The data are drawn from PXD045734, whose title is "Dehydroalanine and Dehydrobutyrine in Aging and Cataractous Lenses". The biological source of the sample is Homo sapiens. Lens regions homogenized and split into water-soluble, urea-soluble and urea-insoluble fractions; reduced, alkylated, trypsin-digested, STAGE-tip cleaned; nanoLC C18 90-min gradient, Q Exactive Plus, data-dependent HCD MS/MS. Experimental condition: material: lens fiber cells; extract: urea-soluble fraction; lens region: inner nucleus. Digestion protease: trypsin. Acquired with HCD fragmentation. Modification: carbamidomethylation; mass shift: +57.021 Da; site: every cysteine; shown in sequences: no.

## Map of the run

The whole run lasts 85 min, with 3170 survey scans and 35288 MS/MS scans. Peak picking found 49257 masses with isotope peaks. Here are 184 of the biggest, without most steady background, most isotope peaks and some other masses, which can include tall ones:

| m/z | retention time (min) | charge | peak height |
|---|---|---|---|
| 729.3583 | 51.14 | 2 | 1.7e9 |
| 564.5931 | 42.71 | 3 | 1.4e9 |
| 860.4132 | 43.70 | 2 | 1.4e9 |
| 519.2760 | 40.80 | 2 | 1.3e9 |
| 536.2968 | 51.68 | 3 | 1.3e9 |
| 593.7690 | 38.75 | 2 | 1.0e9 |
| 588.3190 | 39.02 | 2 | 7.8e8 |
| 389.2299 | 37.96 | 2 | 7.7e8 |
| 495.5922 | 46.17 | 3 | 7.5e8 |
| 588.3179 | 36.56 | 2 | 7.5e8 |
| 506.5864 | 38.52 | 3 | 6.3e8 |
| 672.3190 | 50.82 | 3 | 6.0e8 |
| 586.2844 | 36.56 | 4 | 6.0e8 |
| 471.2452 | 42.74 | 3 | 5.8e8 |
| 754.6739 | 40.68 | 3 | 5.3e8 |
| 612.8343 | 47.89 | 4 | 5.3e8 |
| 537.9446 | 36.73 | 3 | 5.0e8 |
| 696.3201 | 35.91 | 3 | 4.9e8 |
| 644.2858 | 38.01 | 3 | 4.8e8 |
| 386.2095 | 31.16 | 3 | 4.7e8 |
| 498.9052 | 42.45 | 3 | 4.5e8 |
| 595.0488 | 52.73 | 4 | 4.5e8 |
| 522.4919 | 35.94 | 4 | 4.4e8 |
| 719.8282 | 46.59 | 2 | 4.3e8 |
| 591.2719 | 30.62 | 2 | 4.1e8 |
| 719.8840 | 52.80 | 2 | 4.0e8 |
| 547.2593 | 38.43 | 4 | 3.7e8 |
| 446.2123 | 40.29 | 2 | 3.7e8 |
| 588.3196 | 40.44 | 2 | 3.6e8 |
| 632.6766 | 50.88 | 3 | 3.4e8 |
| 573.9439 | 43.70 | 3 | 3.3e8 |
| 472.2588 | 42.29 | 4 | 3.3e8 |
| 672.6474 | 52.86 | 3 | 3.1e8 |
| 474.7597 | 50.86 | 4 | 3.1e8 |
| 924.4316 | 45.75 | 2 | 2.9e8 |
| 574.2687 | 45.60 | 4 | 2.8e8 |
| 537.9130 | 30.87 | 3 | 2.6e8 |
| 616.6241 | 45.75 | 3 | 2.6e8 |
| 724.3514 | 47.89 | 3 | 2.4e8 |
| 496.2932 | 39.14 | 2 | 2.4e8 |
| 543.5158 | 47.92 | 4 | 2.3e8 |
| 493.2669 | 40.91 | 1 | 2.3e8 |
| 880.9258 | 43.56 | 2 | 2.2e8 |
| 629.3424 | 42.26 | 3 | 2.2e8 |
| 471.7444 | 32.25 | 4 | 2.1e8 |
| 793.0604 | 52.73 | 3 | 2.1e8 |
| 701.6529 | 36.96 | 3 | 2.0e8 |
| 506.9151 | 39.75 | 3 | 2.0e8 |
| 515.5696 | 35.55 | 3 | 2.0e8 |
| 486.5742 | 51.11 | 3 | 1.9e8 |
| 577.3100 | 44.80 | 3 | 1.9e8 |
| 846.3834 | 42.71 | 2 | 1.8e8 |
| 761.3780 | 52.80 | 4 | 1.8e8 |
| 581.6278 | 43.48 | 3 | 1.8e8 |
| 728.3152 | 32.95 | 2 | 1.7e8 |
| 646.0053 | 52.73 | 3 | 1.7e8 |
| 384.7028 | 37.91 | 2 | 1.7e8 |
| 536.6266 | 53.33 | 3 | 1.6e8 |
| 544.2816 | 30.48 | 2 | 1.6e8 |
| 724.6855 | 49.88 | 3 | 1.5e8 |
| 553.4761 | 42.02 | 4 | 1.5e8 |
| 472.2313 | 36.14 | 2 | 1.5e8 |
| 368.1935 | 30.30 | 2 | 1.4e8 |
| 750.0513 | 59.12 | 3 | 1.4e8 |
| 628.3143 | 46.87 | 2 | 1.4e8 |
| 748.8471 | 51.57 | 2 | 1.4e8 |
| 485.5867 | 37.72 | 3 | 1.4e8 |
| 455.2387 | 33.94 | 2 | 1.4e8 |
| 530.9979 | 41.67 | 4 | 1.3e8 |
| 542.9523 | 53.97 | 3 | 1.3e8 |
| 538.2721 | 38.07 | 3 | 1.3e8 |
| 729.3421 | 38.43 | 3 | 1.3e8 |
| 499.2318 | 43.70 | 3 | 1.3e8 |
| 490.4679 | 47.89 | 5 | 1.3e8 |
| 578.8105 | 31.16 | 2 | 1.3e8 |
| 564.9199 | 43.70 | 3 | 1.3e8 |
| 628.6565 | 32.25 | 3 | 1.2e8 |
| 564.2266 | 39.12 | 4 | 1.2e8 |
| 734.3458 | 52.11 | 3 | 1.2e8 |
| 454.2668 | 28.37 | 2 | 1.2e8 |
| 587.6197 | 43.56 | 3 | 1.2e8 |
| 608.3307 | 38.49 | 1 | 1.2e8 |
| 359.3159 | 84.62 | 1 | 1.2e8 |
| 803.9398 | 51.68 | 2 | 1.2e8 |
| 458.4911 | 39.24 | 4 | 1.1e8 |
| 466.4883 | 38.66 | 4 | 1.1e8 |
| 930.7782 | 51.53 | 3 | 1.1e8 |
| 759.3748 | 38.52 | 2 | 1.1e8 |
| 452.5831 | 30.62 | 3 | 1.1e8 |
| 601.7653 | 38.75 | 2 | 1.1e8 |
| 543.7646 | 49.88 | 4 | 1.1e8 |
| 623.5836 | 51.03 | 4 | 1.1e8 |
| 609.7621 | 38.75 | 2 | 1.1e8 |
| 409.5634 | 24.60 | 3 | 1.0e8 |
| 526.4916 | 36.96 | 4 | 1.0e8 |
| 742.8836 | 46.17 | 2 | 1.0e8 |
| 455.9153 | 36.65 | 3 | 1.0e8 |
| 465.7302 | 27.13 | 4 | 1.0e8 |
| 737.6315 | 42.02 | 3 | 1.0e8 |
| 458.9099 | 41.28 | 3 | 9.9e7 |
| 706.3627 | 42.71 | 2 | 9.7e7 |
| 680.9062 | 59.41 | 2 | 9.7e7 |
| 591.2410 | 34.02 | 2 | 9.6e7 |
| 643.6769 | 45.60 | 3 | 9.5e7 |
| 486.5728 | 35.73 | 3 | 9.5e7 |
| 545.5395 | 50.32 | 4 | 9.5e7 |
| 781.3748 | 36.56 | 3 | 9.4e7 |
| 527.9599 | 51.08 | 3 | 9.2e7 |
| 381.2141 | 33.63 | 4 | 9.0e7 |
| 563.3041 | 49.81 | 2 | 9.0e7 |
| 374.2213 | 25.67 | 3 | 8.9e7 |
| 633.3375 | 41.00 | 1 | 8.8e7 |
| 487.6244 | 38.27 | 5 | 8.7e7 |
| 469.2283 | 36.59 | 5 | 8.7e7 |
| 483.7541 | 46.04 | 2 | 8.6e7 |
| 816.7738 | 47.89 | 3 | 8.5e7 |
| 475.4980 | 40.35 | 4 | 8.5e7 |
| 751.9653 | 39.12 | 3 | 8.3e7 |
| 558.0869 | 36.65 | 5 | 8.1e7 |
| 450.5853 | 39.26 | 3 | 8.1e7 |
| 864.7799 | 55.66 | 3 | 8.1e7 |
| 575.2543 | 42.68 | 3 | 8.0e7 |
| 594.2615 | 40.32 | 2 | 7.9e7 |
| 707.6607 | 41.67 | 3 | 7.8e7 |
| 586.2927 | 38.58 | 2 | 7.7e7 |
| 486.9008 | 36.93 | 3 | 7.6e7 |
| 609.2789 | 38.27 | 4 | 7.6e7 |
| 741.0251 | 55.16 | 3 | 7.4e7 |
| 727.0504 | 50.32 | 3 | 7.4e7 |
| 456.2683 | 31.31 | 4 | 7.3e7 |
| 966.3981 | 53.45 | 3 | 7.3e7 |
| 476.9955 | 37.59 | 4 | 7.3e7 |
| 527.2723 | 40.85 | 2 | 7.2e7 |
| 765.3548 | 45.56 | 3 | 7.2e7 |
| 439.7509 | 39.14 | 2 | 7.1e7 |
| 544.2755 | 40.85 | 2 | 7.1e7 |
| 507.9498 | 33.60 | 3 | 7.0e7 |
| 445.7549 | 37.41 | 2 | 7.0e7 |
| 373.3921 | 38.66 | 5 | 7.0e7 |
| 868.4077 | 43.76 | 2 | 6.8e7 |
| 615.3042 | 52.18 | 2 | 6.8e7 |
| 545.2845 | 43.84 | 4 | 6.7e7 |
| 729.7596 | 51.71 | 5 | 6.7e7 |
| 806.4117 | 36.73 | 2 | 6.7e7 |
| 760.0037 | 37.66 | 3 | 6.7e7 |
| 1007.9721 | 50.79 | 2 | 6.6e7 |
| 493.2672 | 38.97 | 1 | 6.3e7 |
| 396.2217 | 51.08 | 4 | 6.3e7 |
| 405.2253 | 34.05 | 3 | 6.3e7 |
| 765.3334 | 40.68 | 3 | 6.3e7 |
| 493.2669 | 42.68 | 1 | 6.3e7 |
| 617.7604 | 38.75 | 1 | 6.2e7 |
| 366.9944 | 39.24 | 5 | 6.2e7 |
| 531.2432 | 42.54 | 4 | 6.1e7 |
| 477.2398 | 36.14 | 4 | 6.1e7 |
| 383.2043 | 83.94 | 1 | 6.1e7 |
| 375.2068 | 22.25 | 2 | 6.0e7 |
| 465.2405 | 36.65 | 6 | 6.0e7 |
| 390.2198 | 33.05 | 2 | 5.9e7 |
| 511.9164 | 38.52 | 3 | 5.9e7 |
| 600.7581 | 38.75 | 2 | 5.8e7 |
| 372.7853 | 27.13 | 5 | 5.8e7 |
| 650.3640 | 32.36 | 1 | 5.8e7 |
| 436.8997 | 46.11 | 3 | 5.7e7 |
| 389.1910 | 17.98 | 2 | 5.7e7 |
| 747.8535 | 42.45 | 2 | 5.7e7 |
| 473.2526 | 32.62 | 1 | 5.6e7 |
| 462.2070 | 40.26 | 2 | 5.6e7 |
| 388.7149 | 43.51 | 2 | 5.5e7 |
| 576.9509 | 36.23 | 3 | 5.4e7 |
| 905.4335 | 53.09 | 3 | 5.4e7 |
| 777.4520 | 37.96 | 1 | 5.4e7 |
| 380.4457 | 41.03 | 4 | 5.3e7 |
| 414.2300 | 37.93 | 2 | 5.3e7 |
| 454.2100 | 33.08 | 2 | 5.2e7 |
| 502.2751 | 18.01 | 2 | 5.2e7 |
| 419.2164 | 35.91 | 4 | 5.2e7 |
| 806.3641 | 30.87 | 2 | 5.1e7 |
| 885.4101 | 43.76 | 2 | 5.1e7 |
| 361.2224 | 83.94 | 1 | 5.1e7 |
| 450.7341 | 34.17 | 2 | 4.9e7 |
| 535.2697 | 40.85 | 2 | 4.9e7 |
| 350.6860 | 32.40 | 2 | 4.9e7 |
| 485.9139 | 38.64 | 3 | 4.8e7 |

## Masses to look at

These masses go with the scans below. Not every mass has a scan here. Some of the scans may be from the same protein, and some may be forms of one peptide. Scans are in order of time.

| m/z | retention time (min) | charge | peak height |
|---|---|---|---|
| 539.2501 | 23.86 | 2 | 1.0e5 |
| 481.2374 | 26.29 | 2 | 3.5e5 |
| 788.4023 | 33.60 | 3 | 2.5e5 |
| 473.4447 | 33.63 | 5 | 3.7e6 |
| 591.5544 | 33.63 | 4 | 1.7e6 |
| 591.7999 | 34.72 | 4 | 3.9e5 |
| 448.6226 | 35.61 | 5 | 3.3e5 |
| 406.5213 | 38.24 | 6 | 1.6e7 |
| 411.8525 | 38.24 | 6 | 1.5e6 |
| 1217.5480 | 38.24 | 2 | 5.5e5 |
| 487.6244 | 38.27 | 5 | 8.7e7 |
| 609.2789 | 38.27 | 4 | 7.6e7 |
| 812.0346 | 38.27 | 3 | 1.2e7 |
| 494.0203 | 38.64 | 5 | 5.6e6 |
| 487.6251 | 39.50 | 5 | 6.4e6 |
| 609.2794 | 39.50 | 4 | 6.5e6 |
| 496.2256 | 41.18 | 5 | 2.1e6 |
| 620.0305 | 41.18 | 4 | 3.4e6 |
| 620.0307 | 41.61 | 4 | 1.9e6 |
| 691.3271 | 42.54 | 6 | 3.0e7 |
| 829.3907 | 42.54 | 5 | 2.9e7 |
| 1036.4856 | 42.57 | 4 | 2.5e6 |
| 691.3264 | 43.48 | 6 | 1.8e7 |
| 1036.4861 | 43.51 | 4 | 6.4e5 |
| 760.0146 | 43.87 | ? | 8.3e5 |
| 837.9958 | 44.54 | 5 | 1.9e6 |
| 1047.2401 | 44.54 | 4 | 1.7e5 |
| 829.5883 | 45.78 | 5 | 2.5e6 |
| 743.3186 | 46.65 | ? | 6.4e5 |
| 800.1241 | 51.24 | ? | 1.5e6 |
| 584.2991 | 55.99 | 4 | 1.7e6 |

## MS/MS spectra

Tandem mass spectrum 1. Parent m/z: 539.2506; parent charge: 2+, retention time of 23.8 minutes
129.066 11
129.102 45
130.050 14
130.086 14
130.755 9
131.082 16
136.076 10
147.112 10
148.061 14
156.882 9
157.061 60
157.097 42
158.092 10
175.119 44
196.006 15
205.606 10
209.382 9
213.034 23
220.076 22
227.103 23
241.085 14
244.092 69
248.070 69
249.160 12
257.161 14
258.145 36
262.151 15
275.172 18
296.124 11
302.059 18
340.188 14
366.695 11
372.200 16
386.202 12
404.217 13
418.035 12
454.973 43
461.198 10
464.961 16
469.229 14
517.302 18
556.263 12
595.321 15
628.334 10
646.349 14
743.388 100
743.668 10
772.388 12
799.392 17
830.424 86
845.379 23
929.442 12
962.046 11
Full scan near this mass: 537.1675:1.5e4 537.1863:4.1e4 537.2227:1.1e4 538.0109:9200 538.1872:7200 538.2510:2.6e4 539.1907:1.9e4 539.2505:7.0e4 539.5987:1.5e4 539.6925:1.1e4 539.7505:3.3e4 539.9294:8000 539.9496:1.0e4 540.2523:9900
Peak labels: 147.11: y(1)+ +K; 275.17: y(2)+ +Q; 404.22: y(3)+ +Q[Deamidated]; 517.30: y(4)+ +L; 646.35: y(5)+ +E; 743.39: y(6)+ +P; 372.20: y(6)++; 830.42: y(7)+ +S; 248.07: b(2)+ +SC; 129.10: y(1)-H2O+; 130.09: y(1)-NH3+; 257.16: y(2)-H2O+; 258.15: y(2)-NH3+; 386.20: y(3)-H2O+; 628.33: y(5)-H2O+; 220.08: a(2)+; 340.19: internal PEL; 469.23: internal PELQ[Deamidated]
Possible identities:
#1 SCSPELQ[Deamidated]QK, probability 99%

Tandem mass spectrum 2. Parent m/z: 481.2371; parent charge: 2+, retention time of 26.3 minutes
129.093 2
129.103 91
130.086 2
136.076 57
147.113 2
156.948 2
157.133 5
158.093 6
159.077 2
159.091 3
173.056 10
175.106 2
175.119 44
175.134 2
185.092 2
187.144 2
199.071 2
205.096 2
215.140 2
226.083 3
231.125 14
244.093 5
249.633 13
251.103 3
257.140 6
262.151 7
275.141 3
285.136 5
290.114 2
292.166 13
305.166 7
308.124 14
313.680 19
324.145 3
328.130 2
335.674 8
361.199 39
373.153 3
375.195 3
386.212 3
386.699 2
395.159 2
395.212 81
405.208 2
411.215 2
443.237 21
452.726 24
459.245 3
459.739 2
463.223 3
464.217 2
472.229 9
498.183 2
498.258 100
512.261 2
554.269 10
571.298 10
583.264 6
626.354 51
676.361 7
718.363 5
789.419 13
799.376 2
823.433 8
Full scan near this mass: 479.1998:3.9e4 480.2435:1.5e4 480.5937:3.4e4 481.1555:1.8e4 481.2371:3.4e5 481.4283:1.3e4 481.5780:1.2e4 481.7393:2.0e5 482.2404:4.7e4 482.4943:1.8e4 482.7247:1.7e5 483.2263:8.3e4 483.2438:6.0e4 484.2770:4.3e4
Peak labels: 175.12: y(1)+ +R; 361.20: y(2)+ +W; 498.26: y(3)+ +H; 626.35: y(4)+ +K; 313.68: y(4)++; 789.42: y(5)+ +Y; 395.21: y(5)++; 452.73: y(6)++ +D; 173.06: b(2)+ +GD; 464.22: b(4)+ +YK; 158.09: y(1)-NH3+; 305.17: y(4)-NH3++; 386.70: y(5)-NH3++; 583.26: b(5)-H2O+; 308.12: a(3)+; 472.23: prec-H2O++; 292.17: internal YK; 324.15: internal HW; 136.08: imm(Y); 159.09: imm(W)
Possible identities:
#1 GDYKHWR, probability 99%

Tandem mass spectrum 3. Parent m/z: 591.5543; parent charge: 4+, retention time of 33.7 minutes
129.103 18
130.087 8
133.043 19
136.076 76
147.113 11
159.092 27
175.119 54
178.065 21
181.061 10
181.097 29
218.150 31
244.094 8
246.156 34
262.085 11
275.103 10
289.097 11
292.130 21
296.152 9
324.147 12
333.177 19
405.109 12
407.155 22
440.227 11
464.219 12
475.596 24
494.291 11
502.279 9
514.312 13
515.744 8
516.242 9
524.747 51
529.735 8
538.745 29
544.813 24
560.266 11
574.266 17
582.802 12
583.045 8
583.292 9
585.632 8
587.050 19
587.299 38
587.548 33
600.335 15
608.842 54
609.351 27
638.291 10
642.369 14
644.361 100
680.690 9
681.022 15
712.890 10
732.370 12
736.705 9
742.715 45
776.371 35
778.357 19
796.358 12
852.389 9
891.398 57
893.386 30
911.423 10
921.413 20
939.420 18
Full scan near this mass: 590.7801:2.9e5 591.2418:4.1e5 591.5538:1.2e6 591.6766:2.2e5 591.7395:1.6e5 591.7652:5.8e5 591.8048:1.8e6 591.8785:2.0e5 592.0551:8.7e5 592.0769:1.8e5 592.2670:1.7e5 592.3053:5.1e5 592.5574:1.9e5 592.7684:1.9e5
Peak labels: 175.12: y(1)+ +R; 494.29: y(8)++; 544.81: y(9)++ +T; 608.84: y(10)++ +Q; 644.36: y(11)++ +A; 712.89: y(12)++ +H; 475.60: y(12)+++; 680.69: y(17)+++; 742.72: y(18)+++ +W; 324.15: b(2)+ +HW; 852.39: b(6)+; 939.42: b(7)+ +S; 538.75: b(8)++ +H; 574.27: b(9)++ +A; 638.29: b(10)++ +Q; 796.36: b(13)++ +TSQ; 514.31: y(4)-NH3+; 642.37: y(5)-NH3+; 600.34: y(10)-NH3++; 921.41: b(7)-H2O+; 529.74: b(8)-H2O++; 296.15: a(2)+; 911.42: a(7)+; 587.05: prec-H2O++++; 587.30: prec-NH3++++; 159.09: imm(W); 587.55: prec-NH3++++ 13C; 681.02: y(17)+++ 13C
Possible identities:
#1 HWREWGSHAQTSQIQSIRR, probability 99%
Likely co-fragmented peptide: CQDWGAMDAK [z=2] - 147.11: y(1)+; 218.15: y(2)+; 289.10: b(2)+; 333.18: y(3)+; 464.22: y(4)+; 778.36: y(7)+; 893.39: y(8)+

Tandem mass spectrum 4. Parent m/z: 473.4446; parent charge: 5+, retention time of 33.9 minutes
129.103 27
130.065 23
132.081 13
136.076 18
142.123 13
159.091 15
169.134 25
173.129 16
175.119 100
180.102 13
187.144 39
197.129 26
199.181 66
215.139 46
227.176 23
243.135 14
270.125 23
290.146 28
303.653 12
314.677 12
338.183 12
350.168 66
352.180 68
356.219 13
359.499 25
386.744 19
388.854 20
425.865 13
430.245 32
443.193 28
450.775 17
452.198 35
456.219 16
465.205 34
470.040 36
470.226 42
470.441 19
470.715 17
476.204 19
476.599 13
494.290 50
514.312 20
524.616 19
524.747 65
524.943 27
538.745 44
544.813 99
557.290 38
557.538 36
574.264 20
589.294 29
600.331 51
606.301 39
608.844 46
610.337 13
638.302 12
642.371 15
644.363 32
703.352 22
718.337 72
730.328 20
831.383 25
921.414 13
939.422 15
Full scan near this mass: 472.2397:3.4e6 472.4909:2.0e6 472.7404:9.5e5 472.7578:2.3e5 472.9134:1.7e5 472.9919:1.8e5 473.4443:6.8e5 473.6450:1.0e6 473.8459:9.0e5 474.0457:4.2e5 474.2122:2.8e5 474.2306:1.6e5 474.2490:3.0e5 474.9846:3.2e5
Same neutral mass as scan 3, in a different charge state and at about the same time. Recurring here: scan 3's b(7)+, b(8)++, b(9)++, y(1)+, y(8)++, y(9)++, y(10)++ and y(11)++.
Peak labels: 175.12: y(1)+ +R; 386.74: y(6)++; 450.78: y(7)++ +Q; 494.29: y(8)++ +S; 544.81: y(9)++ +T; 608.84: y(10)++ +Q; 644.36: y(11)++ +A; 939.42: b(7)+; 538.75: b(8)++ +H; 359.50: b(8)+++; 574.26: b(9)++ +A; 425.87: b(10)+++ +Q; 514.31: y(4)-NH3+; 642.37: y(5)-NH3+; 600.33: y(10)-NH3++; 921.41: b(7)-H2O+; 470.04: prec-NH3^5; 159.09: imm(W)
Possible identities:
#1 HWREWGSHAQTSQIQSIRR, probability 90%

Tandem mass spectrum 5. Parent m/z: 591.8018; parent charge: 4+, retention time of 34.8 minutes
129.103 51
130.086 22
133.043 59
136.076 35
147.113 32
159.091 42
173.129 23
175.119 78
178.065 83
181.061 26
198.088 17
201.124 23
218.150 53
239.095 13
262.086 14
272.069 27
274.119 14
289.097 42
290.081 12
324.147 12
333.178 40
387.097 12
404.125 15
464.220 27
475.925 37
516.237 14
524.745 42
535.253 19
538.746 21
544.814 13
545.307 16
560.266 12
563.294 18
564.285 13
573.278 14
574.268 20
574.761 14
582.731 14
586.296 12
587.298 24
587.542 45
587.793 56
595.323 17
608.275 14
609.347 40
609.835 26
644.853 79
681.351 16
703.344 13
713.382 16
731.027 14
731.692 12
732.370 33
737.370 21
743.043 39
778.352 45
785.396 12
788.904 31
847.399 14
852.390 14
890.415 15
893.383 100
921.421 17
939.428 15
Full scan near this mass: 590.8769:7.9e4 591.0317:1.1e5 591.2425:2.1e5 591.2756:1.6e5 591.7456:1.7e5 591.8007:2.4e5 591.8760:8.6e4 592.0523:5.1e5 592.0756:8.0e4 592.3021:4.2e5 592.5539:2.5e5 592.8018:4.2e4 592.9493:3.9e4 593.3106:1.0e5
Peak labels: 175.12: y(1)+ +R; 545.31: y(9)++; 644.85: y(11)++ +AQ; 713.38: y(12)++ +H; 475.93: y(12)+++; 743.04: y(18)+++; 324.15: b(2)+ +HW; 852.39: b(6)+; 939.43: b(7)+ +S; 538.75: b(8)++ +H; 574.27: b(9)++ +A; 778.35: b(5)-NH3+; 921.42: b(7)-H2O+; 587.30: prec-H2O++++; 587.54: prec-NH3++++; 159.09: imm(W); 587.79: prec-NH3++++ 13C
Possible identities:
#1 HWREWGSHAQTSQIQ[Deamidated]SIRR, probability 35%
#2 HWREWGSHAQ[Deamidated]TSQIQSIRR, probability 35%
#3 HWREWGSHAQTSQ[Deamidated]IQSIRR, probability 25%

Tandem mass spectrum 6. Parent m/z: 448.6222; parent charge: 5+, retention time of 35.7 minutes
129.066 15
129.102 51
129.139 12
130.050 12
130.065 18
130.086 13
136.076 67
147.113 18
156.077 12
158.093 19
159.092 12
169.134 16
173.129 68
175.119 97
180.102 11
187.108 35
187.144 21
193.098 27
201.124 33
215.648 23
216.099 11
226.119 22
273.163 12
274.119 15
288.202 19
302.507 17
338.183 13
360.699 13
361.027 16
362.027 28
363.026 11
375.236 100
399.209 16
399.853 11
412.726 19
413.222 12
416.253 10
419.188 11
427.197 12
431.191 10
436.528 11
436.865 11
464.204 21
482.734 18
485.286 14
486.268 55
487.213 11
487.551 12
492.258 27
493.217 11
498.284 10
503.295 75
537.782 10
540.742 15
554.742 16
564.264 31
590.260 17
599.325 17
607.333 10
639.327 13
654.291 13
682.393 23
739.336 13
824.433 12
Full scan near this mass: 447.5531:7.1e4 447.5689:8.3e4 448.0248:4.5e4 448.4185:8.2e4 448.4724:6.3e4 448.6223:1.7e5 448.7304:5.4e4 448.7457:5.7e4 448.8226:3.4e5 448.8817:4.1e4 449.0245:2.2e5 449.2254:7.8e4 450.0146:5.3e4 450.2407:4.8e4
Peak labels: 175.12: y(1)+ +R; 288.20: y(2)+ +I; 375.24: y(3)+ +S; 503.30: y(4)+ +Q; 554.74: b(8)++; 590.26: b(9)++ +A; 654.29: b(10)++ +Q; 436.53: b(10)+++; 158.09: y(1)-NH3+; 485.29: y(4)-H2O+; 486.27: y(4)-NH3+; 159.09: imm(W); 436.87: b(10)+++ 13C
Possible identities:
#1 HWREW[Dioxidation]GSHAQTSQIQSIR, probability 20%
#2 HW[Dioxidation]REWGSHAQTSQIQSIR, probability 20%
#3 something unlisted, probability 60%

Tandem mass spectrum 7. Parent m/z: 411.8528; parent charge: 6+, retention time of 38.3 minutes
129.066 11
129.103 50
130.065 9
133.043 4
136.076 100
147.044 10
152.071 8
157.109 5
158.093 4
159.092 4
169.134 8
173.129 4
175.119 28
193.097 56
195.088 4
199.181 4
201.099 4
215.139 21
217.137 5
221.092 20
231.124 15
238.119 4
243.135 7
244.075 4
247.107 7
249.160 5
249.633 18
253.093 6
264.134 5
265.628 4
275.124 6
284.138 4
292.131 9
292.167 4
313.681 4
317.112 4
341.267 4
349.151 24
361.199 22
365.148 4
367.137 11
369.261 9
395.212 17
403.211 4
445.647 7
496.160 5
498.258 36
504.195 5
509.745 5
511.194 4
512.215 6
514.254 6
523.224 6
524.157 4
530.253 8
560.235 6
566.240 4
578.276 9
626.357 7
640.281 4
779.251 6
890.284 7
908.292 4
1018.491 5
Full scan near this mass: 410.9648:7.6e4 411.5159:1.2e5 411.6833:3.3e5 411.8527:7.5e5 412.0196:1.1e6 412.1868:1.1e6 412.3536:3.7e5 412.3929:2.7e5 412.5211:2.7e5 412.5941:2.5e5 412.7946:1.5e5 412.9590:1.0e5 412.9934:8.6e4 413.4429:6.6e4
Peak labels: -
Possible identities: unknown

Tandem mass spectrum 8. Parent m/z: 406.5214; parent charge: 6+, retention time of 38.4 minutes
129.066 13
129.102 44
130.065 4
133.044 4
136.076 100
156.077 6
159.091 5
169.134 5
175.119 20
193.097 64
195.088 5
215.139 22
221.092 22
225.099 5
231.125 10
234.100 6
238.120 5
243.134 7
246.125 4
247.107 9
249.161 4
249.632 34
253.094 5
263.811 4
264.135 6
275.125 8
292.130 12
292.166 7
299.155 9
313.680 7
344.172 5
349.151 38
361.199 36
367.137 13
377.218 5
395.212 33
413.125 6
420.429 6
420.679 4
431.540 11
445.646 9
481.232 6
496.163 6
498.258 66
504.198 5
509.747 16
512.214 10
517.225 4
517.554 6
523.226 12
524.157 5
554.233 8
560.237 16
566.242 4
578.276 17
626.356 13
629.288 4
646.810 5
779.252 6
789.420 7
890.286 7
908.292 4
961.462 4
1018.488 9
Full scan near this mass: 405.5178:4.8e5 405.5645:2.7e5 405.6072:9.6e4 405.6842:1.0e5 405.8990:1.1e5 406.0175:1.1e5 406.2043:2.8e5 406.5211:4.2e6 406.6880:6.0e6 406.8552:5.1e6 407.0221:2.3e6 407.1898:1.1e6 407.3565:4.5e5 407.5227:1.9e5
Against scan 2, the neutral mass is about 1472.63 Da heavier. Recurring here: that scan's y(1)+, y(2)+, y(3)+, y(4)+, y(4)++, y(5)+ and y(5)++.
Peak labels: 175.12: y(1)+ +R; 361.20: y(2)+ +W; 498.26: y(3)+ +H; 249.63: y(3)++; 626.36: y(4)+ +K; 313.68: y(4)++; 789.42: y(5)+ +Y; 395.21: y(5)++; 263.81: y(5)+++; 961.46: y(7)+ +GD; 481.23: y(7)++; 1018.49: y(8)+ +G; 509.75: y(8)++; 578.28: y(9)++ +H; 646.81: y(10)++ +H; 431.54: y(10)+++; 523.23: y(12)+++ +CD; 566.24: y(13)+++ +E; 221.09: b(2)+ +GY; 349.15: b(3)+ +Q; 512.21: b(4)+ +Y; 344.17: y(2)-NH3+; 193.10: a(2)+; 195.09: internal HG; 215.14: internal LE-CO; 225.10: internal DH-CO; 243.13: internal LE; 253.09: internal DH; 264.14: internal YQ-CO; 275.13: internal HH; 292.13: internal YQ; 292.17: internal YK; 367.14: internal HGGD; 413.13: internal CDH; 133.04: imm(C(cam)); 136.08: imm(Y); 159.09: imm(W)
Possible identities:
#1 GYQYILECDHHGGDYKHWR, probability 99%

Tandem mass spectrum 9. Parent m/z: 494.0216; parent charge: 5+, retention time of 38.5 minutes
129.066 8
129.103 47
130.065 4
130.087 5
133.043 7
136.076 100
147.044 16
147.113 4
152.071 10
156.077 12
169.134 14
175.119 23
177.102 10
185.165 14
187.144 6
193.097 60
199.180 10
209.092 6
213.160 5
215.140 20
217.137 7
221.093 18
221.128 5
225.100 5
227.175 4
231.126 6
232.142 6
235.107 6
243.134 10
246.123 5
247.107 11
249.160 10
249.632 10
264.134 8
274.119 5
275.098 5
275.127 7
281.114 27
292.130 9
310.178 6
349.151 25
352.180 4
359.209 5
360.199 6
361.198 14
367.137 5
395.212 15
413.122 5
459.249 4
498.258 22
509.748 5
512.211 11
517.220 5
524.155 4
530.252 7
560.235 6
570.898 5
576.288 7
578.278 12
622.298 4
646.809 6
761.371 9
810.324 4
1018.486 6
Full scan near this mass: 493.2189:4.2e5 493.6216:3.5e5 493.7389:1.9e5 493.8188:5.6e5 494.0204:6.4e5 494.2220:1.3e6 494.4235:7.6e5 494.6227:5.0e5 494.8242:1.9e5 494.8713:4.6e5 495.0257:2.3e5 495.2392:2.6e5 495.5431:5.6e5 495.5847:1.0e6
Peak labels: -
Possible identities: none found

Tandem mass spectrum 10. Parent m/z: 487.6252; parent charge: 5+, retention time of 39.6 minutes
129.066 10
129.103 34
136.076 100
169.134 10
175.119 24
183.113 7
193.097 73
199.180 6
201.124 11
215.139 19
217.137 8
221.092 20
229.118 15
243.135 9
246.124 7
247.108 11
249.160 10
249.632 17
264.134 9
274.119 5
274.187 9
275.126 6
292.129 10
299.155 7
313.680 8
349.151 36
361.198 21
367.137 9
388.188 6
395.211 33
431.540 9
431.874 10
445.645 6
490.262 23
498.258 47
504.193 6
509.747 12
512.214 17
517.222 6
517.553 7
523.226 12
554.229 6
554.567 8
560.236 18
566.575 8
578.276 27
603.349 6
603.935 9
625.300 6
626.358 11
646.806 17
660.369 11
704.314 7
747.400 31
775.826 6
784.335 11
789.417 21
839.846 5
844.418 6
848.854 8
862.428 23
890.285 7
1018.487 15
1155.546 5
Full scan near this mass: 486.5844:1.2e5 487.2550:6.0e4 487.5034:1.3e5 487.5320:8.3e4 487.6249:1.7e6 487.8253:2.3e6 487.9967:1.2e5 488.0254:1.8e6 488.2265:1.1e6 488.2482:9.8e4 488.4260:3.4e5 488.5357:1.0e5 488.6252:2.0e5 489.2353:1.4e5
The same neutral mass as scan 8, at another charge. The peaks in common include that scan's y(5)+, y(5)++, y(8)+, y(8)++, y(9)++, y(10)++, y(10)+++ and y(12)+++.
Peak labels: 175.12: y(1)+ +R; 361.20: y(2)+ +W; 498.26: y(3)+ +H; 249.63: y(3)++; 626.36: y(4)+ +K; 313.68: y(4)++; 789.42: y(5)+ +Y; 395.21: y(5)++; 1018.49: y(8)+ +GGD; 509.75: y(8)++; 1155.55: y(9)+ +H; 578.28: y(9)++; 646.81: y(10)++ +H; 431.54: y(10)+++; 704.31: y(11)++ +D; 784.34: y(12)++ +C; 523.23: y(12)+++; 848.85: y(13)++ +E; 603.94: y(14)+++ +L; 221.09: b(2)+ +GY; 349.15: b(3)+ +Q; 512.21: b(4)+ +Y; 625.30: b(5)+ +I; 775.83: y(12)-NH3++; 839.85: y(13)-H2O++; 193.10: a(2)+; 215.14: internal LE-CO; 243.14: internal LE; 264.13: internal YQ-CO; 275.13: internal HH; 292.13: internal YQ; 367.14: internal HGGD; 136.08: imm(Y); 431.87: y(10)+++ 13C
Possible identities:
#1 GYQYILECDHHGGDYKHWR, probability 99%

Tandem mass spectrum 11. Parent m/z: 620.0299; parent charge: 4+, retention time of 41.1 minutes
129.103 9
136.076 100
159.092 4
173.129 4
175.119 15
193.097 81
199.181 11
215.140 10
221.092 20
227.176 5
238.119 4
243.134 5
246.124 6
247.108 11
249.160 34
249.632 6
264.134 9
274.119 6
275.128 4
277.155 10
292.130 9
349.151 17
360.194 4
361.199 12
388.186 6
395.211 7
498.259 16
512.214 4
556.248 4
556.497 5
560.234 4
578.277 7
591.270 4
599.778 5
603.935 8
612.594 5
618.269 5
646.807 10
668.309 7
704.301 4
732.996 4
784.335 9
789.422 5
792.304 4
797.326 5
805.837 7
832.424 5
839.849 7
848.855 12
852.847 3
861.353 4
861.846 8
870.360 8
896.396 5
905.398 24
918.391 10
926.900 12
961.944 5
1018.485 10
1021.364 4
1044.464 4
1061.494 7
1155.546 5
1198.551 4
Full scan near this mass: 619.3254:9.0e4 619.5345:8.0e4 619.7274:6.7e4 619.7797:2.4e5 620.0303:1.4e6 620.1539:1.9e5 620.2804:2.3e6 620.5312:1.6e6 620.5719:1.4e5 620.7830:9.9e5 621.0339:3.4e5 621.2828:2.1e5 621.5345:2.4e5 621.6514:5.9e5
Peak labels: -
Possible identities: unknown

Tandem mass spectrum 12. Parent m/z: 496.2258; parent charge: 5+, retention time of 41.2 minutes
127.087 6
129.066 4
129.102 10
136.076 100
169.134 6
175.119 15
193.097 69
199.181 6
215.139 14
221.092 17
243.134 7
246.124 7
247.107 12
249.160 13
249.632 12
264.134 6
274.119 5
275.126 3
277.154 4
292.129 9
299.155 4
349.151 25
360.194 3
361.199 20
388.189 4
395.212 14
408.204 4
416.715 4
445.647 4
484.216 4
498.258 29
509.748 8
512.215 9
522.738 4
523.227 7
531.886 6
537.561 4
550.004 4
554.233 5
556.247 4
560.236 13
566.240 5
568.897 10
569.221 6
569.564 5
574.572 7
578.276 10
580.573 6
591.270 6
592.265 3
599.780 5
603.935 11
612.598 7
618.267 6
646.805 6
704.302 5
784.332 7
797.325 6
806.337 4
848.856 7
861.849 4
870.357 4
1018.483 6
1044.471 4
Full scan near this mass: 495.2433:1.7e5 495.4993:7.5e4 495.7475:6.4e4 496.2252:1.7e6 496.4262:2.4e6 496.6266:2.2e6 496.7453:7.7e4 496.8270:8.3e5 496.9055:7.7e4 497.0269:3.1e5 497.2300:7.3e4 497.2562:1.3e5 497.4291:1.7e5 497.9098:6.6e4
Peak labels: -
Possible identities: unidentified

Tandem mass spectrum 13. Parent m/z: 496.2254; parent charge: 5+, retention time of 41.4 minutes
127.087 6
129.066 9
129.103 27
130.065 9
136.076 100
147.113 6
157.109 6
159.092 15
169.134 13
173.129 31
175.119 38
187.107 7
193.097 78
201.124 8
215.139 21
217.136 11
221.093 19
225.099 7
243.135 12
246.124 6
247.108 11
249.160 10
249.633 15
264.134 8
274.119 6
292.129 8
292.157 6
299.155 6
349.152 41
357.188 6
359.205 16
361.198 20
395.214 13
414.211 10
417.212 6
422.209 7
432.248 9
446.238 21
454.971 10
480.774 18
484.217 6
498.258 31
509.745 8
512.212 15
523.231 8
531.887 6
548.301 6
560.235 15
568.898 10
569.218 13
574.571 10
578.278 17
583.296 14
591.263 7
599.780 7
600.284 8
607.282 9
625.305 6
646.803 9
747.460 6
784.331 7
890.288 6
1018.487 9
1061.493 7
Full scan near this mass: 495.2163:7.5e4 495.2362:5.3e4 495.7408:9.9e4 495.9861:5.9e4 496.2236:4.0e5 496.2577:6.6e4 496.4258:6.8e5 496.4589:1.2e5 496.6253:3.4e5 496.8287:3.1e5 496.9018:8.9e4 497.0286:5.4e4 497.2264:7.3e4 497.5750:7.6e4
Peak labels: -
Possible identities: no peptide assigned

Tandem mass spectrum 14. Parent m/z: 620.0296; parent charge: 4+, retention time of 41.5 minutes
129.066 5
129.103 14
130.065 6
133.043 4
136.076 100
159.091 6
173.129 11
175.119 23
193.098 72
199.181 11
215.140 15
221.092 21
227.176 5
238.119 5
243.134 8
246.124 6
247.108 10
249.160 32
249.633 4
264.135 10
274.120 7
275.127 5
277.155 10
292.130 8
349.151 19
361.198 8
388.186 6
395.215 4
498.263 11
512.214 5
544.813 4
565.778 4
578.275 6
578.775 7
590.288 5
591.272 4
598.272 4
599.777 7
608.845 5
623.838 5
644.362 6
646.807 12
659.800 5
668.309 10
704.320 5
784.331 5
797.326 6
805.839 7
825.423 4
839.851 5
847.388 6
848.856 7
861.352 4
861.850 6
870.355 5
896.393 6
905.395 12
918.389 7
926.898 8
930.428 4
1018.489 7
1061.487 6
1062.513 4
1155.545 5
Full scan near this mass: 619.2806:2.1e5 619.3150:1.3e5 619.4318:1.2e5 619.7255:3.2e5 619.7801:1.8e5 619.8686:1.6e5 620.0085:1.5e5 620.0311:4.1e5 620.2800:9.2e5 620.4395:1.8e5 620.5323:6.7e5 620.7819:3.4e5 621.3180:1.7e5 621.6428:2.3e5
Peak labels: -
Possible identities: no peptide assigned

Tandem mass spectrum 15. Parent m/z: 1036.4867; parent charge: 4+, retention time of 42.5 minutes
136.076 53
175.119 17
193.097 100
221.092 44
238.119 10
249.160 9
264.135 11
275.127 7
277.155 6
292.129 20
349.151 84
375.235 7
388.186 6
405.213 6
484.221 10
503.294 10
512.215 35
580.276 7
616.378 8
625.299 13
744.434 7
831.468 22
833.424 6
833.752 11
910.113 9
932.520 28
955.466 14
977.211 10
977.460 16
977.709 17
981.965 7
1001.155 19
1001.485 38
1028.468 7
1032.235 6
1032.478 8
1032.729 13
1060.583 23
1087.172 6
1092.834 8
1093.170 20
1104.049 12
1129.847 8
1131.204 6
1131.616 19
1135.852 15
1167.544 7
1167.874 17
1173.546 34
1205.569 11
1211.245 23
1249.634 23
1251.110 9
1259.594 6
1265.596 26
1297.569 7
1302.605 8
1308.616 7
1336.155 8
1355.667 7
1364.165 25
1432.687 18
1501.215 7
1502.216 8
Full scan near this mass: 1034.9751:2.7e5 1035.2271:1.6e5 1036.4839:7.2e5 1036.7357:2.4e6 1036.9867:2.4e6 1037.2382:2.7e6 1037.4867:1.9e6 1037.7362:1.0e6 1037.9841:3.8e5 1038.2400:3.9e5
Compared with scan 10, the neutral mass is about 1708.83 Da heavier. Recurring here: scan 10's b(2)+, b(3)+, b(4)+, b(5)+ and y(1)+. Moved by the same mass, divided by the ion's charge: that scan's y(3)++ to 1104.05 (y(18)++ here), y(5)++ to 1249.63 (y(20)++ here), y(8)++ to 1364.17 (y(23)++ here), y(9)++ to 1432.69 (y(24)++ here), y(10)++ to 1501.22 (y(25)++ here).
Peak labels: 175.12: y(1)+ +R; 375.24: y(3)+ +SI; 503.29: y(4)+ +Q; 616.38: y(5)+ +I; 744.43: y(6)+ +Q; 831.47: y(7)+ +S; 932.52: y(8)+ +T; 1060.58: y(9)+ +Q; 1131.62: y(10)+ +A; 1104.05: y(18)++; 1249.63: y(20)++ +YK; 833.42: y(20)+++; 1364.17: y(23)++ +GGD; 1432.69: y(24)++ +H; 955.47: y(24)+++; 1501.22: y(25)++ +H; 1001.16: y(25)+++; 1092.83: y(27)+++ +CD; 1135.85: y(28)+++ +E; 1173.55: y(29)+++ +L; 1211.25: y(30)+++ +I; 1265.60: y(31)+++ +Y; 221.09: b(2)+ +GY; 349.15: b(3)+ +Q; 512.22: b(4)+ +Y; 625.30: b(5)+ +I; 193.10: a(2)+; 484.22: a(4)+; 1032.24: prec-NH3++++; 249.16: internal YI-CO; 264.14: internal YQ-CO; 275.13: internal HH; 277.16: internal YI; 292.13: internal YQ; 388.19: internal AQTS; 405.21: internal QYI; 136.08: imm(Y); 833.75: y(20)+++ 13C; 1001.49: y(25)+++ 13C; 1032.48: prec-NH3++++ 13C; 1032.73: prec-NH3++++ 13C2; 1093.17: y(27)+++ 13C
Possible identities:
#1 GYQYILECDHHGGDYKHWREWGSHAQTSQIQSIR, probability 99%

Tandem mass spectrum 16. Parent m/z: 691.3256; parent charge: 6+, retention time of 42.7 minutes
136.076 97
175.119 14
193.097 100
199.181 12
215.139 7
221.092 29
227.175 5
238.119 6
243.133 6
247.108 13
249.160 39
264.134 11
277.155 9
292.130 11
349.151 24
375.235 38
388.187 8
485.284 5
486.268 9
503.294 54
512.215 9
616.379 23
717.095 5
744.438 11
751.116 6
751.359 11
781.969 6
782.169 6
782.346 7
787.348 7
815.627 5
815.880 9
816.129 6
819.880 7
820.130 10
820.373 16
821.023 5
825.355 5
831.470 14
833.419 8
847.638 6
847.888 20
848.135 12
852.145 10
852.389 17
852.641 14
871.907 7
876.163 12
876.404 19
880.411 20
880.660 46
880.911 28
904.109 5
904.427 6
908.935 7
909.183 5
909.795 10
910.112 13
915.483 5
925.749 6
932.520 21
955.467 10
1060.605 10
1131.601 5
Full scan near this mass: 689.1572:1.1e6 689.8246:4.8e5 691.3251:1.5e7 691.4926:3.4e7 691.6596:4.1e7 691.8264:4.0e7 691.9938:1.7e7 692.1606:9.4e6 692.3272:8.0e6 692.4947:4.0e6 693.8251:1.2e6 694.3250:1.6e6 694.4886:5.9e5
The same neutral mass as scan 15, at another charge and at about the same time. Shared peaks include that scan's y(3)+, y(4)+, y(5)+, y(6)+, y(7)+, y(8)+, y(20)+++ and y(24)+++.
Peak labels: 175.12: y(1)+ +R; 375.24: y(3)+ +SI; 503.29: y(4)+ +Q; 616.38: y(5)+ +I; 744.44: y(6)+ +Q; 831.47: y(7)+ +S; 932.52: y(8)+ +T; 833.42: y(20)+++; 955.47: y(24)+++; 221.09: b(2)+ +GY; 349.15: b(3)+ +Q; 512.22: b(4)+ +Y; 485.28: y(4)-H2O+; 486.27: y(4)-NH3+; 915.48: y(8)-NH3+; 193.10: a(2)+; 199.18: internal IL-CO; 215.14: internal LE-CO; 227.18: internal IL; 243.13: internal LE; 249.16: internal YI-CO; 264.13: internal YQ-CO; 277.16: internal YI; 292.13: internal YQ; 136.08: imm(Y)
Possible identities:
#1 GYQYILECDHHGGDYKHWREWGSHAQTSQIQSIR, probability 90%

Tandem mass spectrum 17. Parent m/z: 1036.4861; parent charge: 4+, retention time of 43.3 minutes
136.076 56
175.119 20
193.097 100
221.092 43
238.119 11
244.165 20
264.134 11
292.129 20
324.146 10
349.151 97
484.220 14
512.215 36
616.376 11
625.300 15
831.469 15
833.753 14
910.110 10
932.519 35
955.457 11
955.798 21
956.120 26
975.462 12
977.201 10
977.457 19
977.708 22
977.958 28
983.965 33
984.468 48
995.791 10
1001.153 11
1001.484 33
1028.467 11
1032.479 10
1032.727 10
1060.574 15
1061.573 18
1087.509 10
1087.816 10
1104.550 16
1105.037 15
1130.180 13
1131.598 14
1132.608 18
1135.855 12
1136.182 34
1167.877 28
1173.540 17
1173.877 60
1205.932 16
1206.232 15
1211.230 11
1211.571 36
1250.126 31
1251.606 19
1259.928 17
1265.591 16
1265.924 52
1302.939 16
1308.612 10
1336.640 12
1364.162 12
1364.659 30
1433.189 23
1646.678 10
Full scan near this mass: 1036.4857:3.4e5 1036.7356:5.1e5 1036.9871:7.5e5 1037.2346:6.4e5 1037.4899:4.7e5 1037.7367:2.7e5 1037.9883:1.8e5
Same precursor as scan 15. Recurring here: scan 15's y(10)+, y(23)++, y(24)+++, y(25)+++, y(28)+++, y(29)+++, y(30)+++ and y(31)+++.
Peak labels: 175.12: y(1)+ +R; 616.38: y(5)+; 831.47: y(7)+ +SQ; 932.52: y(8)+ +T; 1060.57: y(9)+ +Q; 1131.60: y(10)+ +A; 1364.16: y(23)++; 955.46: y(24)+++ +H; 1001.15: y(25)+++ +H; 1135.86: y(28)+++ +ECD; 1173.54: y(29)+++ +L; 1211.23: y(30)+++ +I; 1265.59: y(31)+++ +Y; 221.09: b(2)+ +GY; 349.15: b(3)+ +Q; 512.22: b(4)+ +Y; 625.30: b(5)+ +I; 1028.47: b(25)+++; 193.10: a(2)+; 484.22: a(4)+; 136.08: imm(Y); 955.80: y(24)+++ 13C; 1001.48: y(25)+++ 13C; 1061.57: y(9)+ 13C; 1132.61: y(10)+ 13C; 1136.18: y(28)+++ 13C; 1173.88: y(29)+++ 13C; 1211.57: y(30)+++ 13C; 1265.92: y(31)+++ 13C; 1364.66: y(23)++ 13C
Possible identities:
#1 GYQYILECDHHGGDYKHWREWGSHAQTSQIQSIR, probability 90%

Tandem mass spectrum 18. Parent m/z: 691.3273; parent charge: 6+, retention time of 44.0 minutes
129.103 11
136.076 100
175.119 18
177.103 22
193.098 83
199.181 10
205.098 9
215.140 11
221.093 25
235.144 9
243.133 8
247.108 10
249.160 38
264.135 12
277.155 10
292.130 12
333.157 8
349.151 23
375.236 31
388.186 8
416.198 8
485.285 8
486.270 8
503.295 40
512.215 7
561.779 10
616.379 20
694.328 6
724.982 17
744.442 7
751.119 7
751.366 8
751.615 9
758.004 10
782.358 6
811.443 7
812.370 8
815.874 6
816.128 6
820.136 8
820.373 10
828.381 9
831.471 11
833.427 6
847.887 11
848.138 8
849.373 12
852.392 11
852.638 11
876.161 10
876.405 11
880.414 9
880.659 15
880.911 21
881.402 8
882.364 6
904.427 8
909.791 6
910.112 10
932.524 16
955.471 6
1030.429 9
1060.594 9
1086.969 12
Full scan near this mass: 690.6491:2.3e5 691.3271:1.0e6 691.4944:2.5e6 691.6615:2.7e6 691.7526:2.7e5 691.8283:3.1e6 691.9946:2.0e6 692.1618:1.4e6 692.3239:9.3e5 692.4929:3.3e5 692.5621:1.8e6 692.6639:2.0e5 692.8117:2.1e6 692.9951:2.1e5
Same neutral mass as scan 15, at another charge. Recurring here: scan 15's y(3)+, y(4)+, y(5)+, y(6)+, y(7)+, y(8)+, y(20)+++ and y(24)+++.
Peak labels: 175.12: y(1)+ +R; 375.24: y(3)+ +SI; 503.30: y(4)+ +Q; 616.38: y(5)+ +I; 744.44: y(6)+ +Q; 831.47: y(7)+ +S; 932.52: y(8)+ +T; 833.43: y(20)+++; 955.47: y(24)+++; 221.09: b(2)+ +GY; 349.15: b(3)+ +Q; 512.22: b(4)+ +Y; 485.29: y(4)-H2O+; 486.27: y(4)-NH3+; 193.10: a(2)+; 215.14: internal LE-CO; 243.13: internal LE; 249.16: internal YI-CO; 264.14: internal YQ-CO; 277.16: internal YI; 292.13: internal YQ; 388.19: internal AQTS; 136.08: imm(Y)
Possible identities:
#1 GYQYILECDHHGGDYKHWREWGSHAQTSQIQSIR, probability 90%

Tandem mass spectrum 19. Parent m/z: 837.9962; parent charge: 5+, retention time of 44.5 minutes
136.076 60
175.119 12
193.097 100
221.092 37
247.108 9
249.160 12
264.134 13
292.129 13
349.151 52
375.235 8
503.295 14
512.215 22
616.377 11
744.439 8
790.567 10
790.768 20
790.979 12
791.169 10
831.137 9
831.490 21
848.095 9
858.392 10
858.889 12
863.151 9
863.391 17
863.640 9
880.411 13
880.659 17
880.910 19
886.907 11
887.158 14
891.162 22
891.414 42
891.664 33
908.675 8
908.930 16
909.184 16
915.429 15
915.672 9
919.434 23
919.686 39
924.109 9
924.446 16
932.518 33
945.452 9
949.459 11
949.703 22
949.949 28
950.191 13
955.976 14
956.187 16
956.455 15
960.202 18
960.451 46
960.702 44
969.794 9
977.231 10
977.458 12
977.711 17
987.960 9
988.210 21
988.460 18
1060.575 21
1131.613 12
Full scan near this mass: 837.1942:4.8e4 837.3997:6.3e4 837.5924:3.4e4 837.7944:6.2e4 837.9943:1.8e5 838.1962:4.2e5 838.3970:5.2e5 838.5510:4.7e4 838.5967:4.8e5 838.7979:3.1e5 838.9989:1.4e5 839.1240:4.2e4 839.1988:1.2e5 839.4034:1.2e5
Peak labels: 175.12: y(1)+ +R; 375.24: y(3)+ +SI; 503.30: y(4)+ +Q; 616.38: y(5)+ +I; 744.44: y(6)+ +Q; 932.52: y(8)+ +TS; 1060.58: y(9)+ +Q; 1131.61: y(10)+ +A; 924.11: y(23)+++; 969.79: y(24)+++ +H; 221.09: b(2)+ +GY; 349.15: b(3)+ +Q; 512.22: b(4)+ +Y; 193.10: a(2)+; 136.08: imm(Y); 924.45: y(23)+++ 13C
Possible identities:
#1 GYQYILECDHHGGDYK[Carbamyl]HWREWGSHAQTSQIQSIR, probability 30%
#2 something unlisted, probability 70%

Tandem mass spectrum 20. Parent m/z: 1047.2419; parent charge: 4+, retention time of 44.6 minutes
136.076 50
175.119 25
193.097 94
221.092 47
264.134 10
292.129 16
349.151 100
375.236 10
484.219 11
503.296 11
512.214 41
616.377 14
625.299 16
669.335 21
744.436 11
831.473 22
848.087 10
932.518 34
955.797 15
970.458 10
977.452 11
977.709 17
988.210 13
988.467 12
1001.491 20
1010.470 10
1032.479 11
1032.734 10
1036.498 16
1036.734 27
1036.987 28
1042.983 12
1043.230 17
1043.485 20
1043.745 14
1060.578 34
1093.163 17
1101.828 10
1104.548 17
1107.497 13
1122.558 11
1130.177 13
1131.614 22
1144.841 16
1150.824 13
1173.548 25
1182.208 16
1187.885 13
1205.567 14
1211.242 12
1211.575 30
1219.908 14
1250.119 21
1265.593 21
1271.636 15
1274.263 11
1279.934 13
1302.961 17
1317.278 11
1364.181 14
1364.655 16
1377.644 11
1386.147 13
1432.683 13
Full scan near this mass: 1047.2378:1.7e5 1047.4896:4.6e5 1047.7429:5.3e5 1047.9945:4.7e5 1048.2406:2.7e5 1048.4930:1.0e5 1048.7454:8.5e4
Peak labels: -
Possible identities: no peptide assigned

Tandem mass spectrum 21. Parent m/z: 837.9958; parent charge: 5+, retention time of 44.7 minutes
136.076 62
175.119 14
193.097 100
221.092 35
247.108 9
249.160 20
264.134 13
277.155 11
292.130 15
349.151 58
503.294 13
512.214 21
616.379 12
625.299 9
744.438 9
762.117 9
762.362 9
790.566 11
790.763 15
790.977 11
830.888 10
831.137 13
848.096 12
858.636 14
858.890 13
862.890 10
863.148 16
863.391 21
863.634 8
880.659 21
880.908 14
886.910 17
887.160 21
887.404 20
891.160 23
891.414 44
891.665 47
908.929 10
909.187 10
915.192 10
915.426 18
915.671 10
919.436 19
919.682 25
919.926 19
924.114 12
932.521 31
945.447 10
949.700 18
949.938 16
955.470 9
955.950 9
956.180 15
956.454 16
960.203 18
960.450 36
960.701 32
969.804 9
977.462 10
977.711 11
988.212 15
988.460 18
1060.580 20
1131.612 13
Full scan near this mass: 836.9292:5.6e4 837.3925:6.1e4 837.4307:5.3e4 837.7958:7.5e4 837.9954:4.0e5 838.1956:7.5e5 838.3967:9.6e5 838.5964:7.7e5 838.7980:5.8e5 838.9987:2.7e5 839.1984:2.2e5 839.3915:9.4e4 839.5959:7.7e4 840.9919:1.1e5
Peak labels: 175.12: y(1)+ +R; 503.29: y(4)+ +QSI; 616.38: y(5)+ +I; 744.44: y(6)+ +Q; 932.52: y(8)+ +TS; 1060.58: y(9)+ +Q; 1131.61: y(10)+ +A; 924.11: y(23)+++; 969.80: y(24)+++ +H; 221.09: b(2)+ +GY; 349.15: b(3)+ +Q; 512.21: b(4)+ +Y; 625.30: b(5)+ +I; 193.10: a(2)+; 136.08: imm(Y)
Possible identities:
#1 GYQYILECDHHGGDYK[Carbamyl]HWREWGSHAQTSQIQSIR, probability 30%
#2 something unlisted, probability 70%

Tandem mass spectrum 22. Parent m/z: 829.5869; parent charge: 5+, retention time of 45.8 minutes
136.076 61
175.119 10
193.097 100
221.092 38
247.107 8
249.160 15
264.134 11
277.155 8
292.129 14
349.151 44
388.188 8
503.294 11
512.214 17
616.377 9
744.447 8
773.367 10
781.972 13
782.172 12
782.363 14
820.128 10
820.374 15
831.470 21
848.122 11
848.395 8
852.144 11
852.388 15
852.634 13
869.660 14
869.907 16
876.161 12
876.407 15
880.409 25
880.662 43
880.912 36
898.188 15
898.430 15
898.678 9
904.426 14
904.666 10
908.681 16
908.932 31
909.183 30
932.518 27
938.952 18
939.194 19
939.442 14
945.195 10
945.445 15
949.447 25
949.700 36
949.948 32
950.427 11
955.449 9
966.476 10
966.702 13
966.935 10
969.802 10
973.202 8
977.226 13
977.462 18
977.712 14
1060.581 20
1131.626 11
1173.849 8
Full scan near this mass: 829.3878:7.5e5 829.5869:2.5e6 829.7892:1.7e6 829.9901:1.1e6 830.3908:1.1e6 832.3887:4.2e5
Peak labels: 175.12: y(1)+ +R; 503.29: y(4)+ +QSI; 616.38: y(5)+ +I; 831.47: y(7)+ +SQ; 932.52: y(8)+ +T; 1060.58: y(9)+ +Q; 221.09: b(2)+ +GY; 349.15: b(3)+ +Q; 512.21: b(4)+ +Y; 193.10: a(2)+; 136.08: imm(Y)
Possible identities:
#1 GYQYILECDHHGGDYKHWREWGSHAQTSQIQSIR picked at isotope +1, probability 25%
#2 something unlisted, probability 75%

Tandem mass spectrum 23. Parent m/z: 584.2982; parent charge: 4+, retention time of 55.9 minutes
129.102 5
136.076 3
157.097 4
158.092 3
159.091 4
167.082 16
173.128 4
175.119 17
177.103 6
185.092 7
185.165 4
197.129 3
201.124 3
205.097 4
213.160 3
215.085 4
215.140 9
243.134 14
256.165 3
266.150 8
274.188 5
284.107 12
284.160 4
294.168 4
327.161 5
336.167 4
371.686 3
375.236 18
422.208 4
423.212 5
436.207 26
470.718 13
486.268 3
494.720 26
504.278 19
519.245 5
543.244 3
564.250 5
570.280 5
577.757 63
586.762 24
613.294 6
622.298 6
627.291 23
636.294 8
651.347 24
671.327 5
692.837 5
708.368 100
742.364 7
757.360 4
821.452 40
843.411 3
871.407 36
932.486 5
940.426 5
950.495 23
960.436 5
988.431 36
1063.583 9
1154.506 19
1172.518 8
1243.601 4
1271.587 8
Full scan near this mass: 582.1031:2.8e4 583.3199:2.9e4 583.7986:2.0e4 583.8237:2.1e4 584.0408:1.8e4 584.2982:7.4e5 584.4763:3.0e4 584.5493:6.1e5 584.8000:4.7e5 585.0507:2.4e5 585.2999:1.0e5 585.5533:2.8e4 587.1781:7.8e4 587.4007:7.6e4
Peak labels: -
Possible identities: unassigned

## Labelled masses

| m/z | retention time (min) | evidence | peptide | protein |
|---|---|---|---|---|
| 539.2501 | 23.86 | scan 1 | SCSPELQ[Deamidated]QK | CBR1 |
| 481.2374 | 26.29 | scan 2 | GDYKHWR | CRYBA1 |
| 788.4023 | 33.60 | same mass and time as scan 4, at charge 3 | HWREWGSHAQTSQIQSIRR | CRYBA1 |
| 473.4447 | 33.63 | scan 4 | HWREWGSHAQTSQIQSIRR | CRYBA1 |
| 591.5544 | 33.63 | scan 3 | HWREWGSHAQTSQIQSIRR | CRYBA1 |
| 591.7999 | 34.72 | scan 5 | HWREWGSHAQTSQIQ[Deamidated]SIRR (site uncertain) | CRYBA1 |
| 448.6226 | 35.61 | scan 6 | HWREW[Dioxidation]GSHAQTSQIQSIR (only a guess) | CRYBA1, if the peptide is right |
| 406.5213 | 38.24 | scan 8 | GYQYILECDHHGGDYKHWR | CRYBA1 |
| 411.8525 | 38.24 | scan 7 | no label | - |
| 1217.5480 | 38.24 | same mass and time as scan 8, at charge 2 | GYQYILECDHHGGDYKHWR | CRYBA1 |
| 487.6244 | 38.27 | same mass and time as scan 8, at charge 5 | GYQYILECDHHGGDYKHWR | CRYBA1 |
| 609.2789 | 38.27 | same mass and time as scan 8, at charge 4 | GYQYILECDHHGGDYKHWR | CRYBA1 |
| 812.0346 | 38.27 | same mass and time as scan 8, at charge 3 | GYQYILECDHHGGDYKHWR | CRYBA1 |
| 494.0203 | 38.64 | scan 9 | no label | - |
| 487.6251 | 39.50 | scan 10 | GYQYILECDHHGGDYKHWR | CRYBA1 |
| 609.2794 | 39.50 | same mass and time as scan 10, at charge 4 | GYQYILECDHHGGDYKHWR | CRYBA1 |
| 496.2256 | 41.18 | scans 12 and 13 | no label | - |
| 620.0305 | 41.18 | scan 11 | no label | - |
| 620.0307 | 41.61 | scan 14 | no label | - |
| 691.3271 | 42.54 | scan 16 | GYQYILECDHHGGDYKHWREWGSHAQTSQIQSIR | CRYBA1 |
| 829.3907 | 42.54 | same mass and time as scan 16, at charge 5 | GYQYILECDHHGGDYKHWREWGSHAQTSQIQSIR | CRYBA1 |
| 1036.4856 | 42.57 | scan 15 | GYQYILECDHHGGDYKHWREWGSHAQTSQIQSIR | CRYBA1 |
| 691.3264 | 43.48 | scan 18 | GYQYILECDHHGGDYKHWREWGSHAQTSQIQSIR | CRYBA1 |
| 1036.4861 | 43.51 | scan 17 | GYQYILECDHHGGDYKHWREWGSHAQTSQIQSIR | CRYBA1 |
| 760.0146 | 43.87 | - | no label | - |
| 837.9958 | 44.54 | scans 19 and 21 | GYQYILECDHHGGDYK[Carbamyl]HWREWGSHAQTSQIQSIR (only a guess) | CRYBA1, if the peptide is right |
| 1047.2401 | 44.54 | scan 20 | no label | - |
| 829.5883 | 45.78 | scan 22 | GYQYILECDHHGGDYKHWREWGSHAQTSQIQSIR picked at isotope +1 (only a guess) | CRYBA1, if the peptide is right |
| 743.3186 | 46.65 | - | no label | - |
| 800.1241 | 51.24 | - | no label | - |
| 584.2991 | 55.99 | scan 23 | no label | - |

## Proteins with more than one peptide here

- Scans 2, 3, 4, 5, 8, 10, 15, 16, 17 and 18: 4 peptides of Beta-crystallin A3 (CRYBA1, P05813). These scans cover residues 178-212 of its 215 residues. Scans 6, 19, 21 and 22 may belong here too.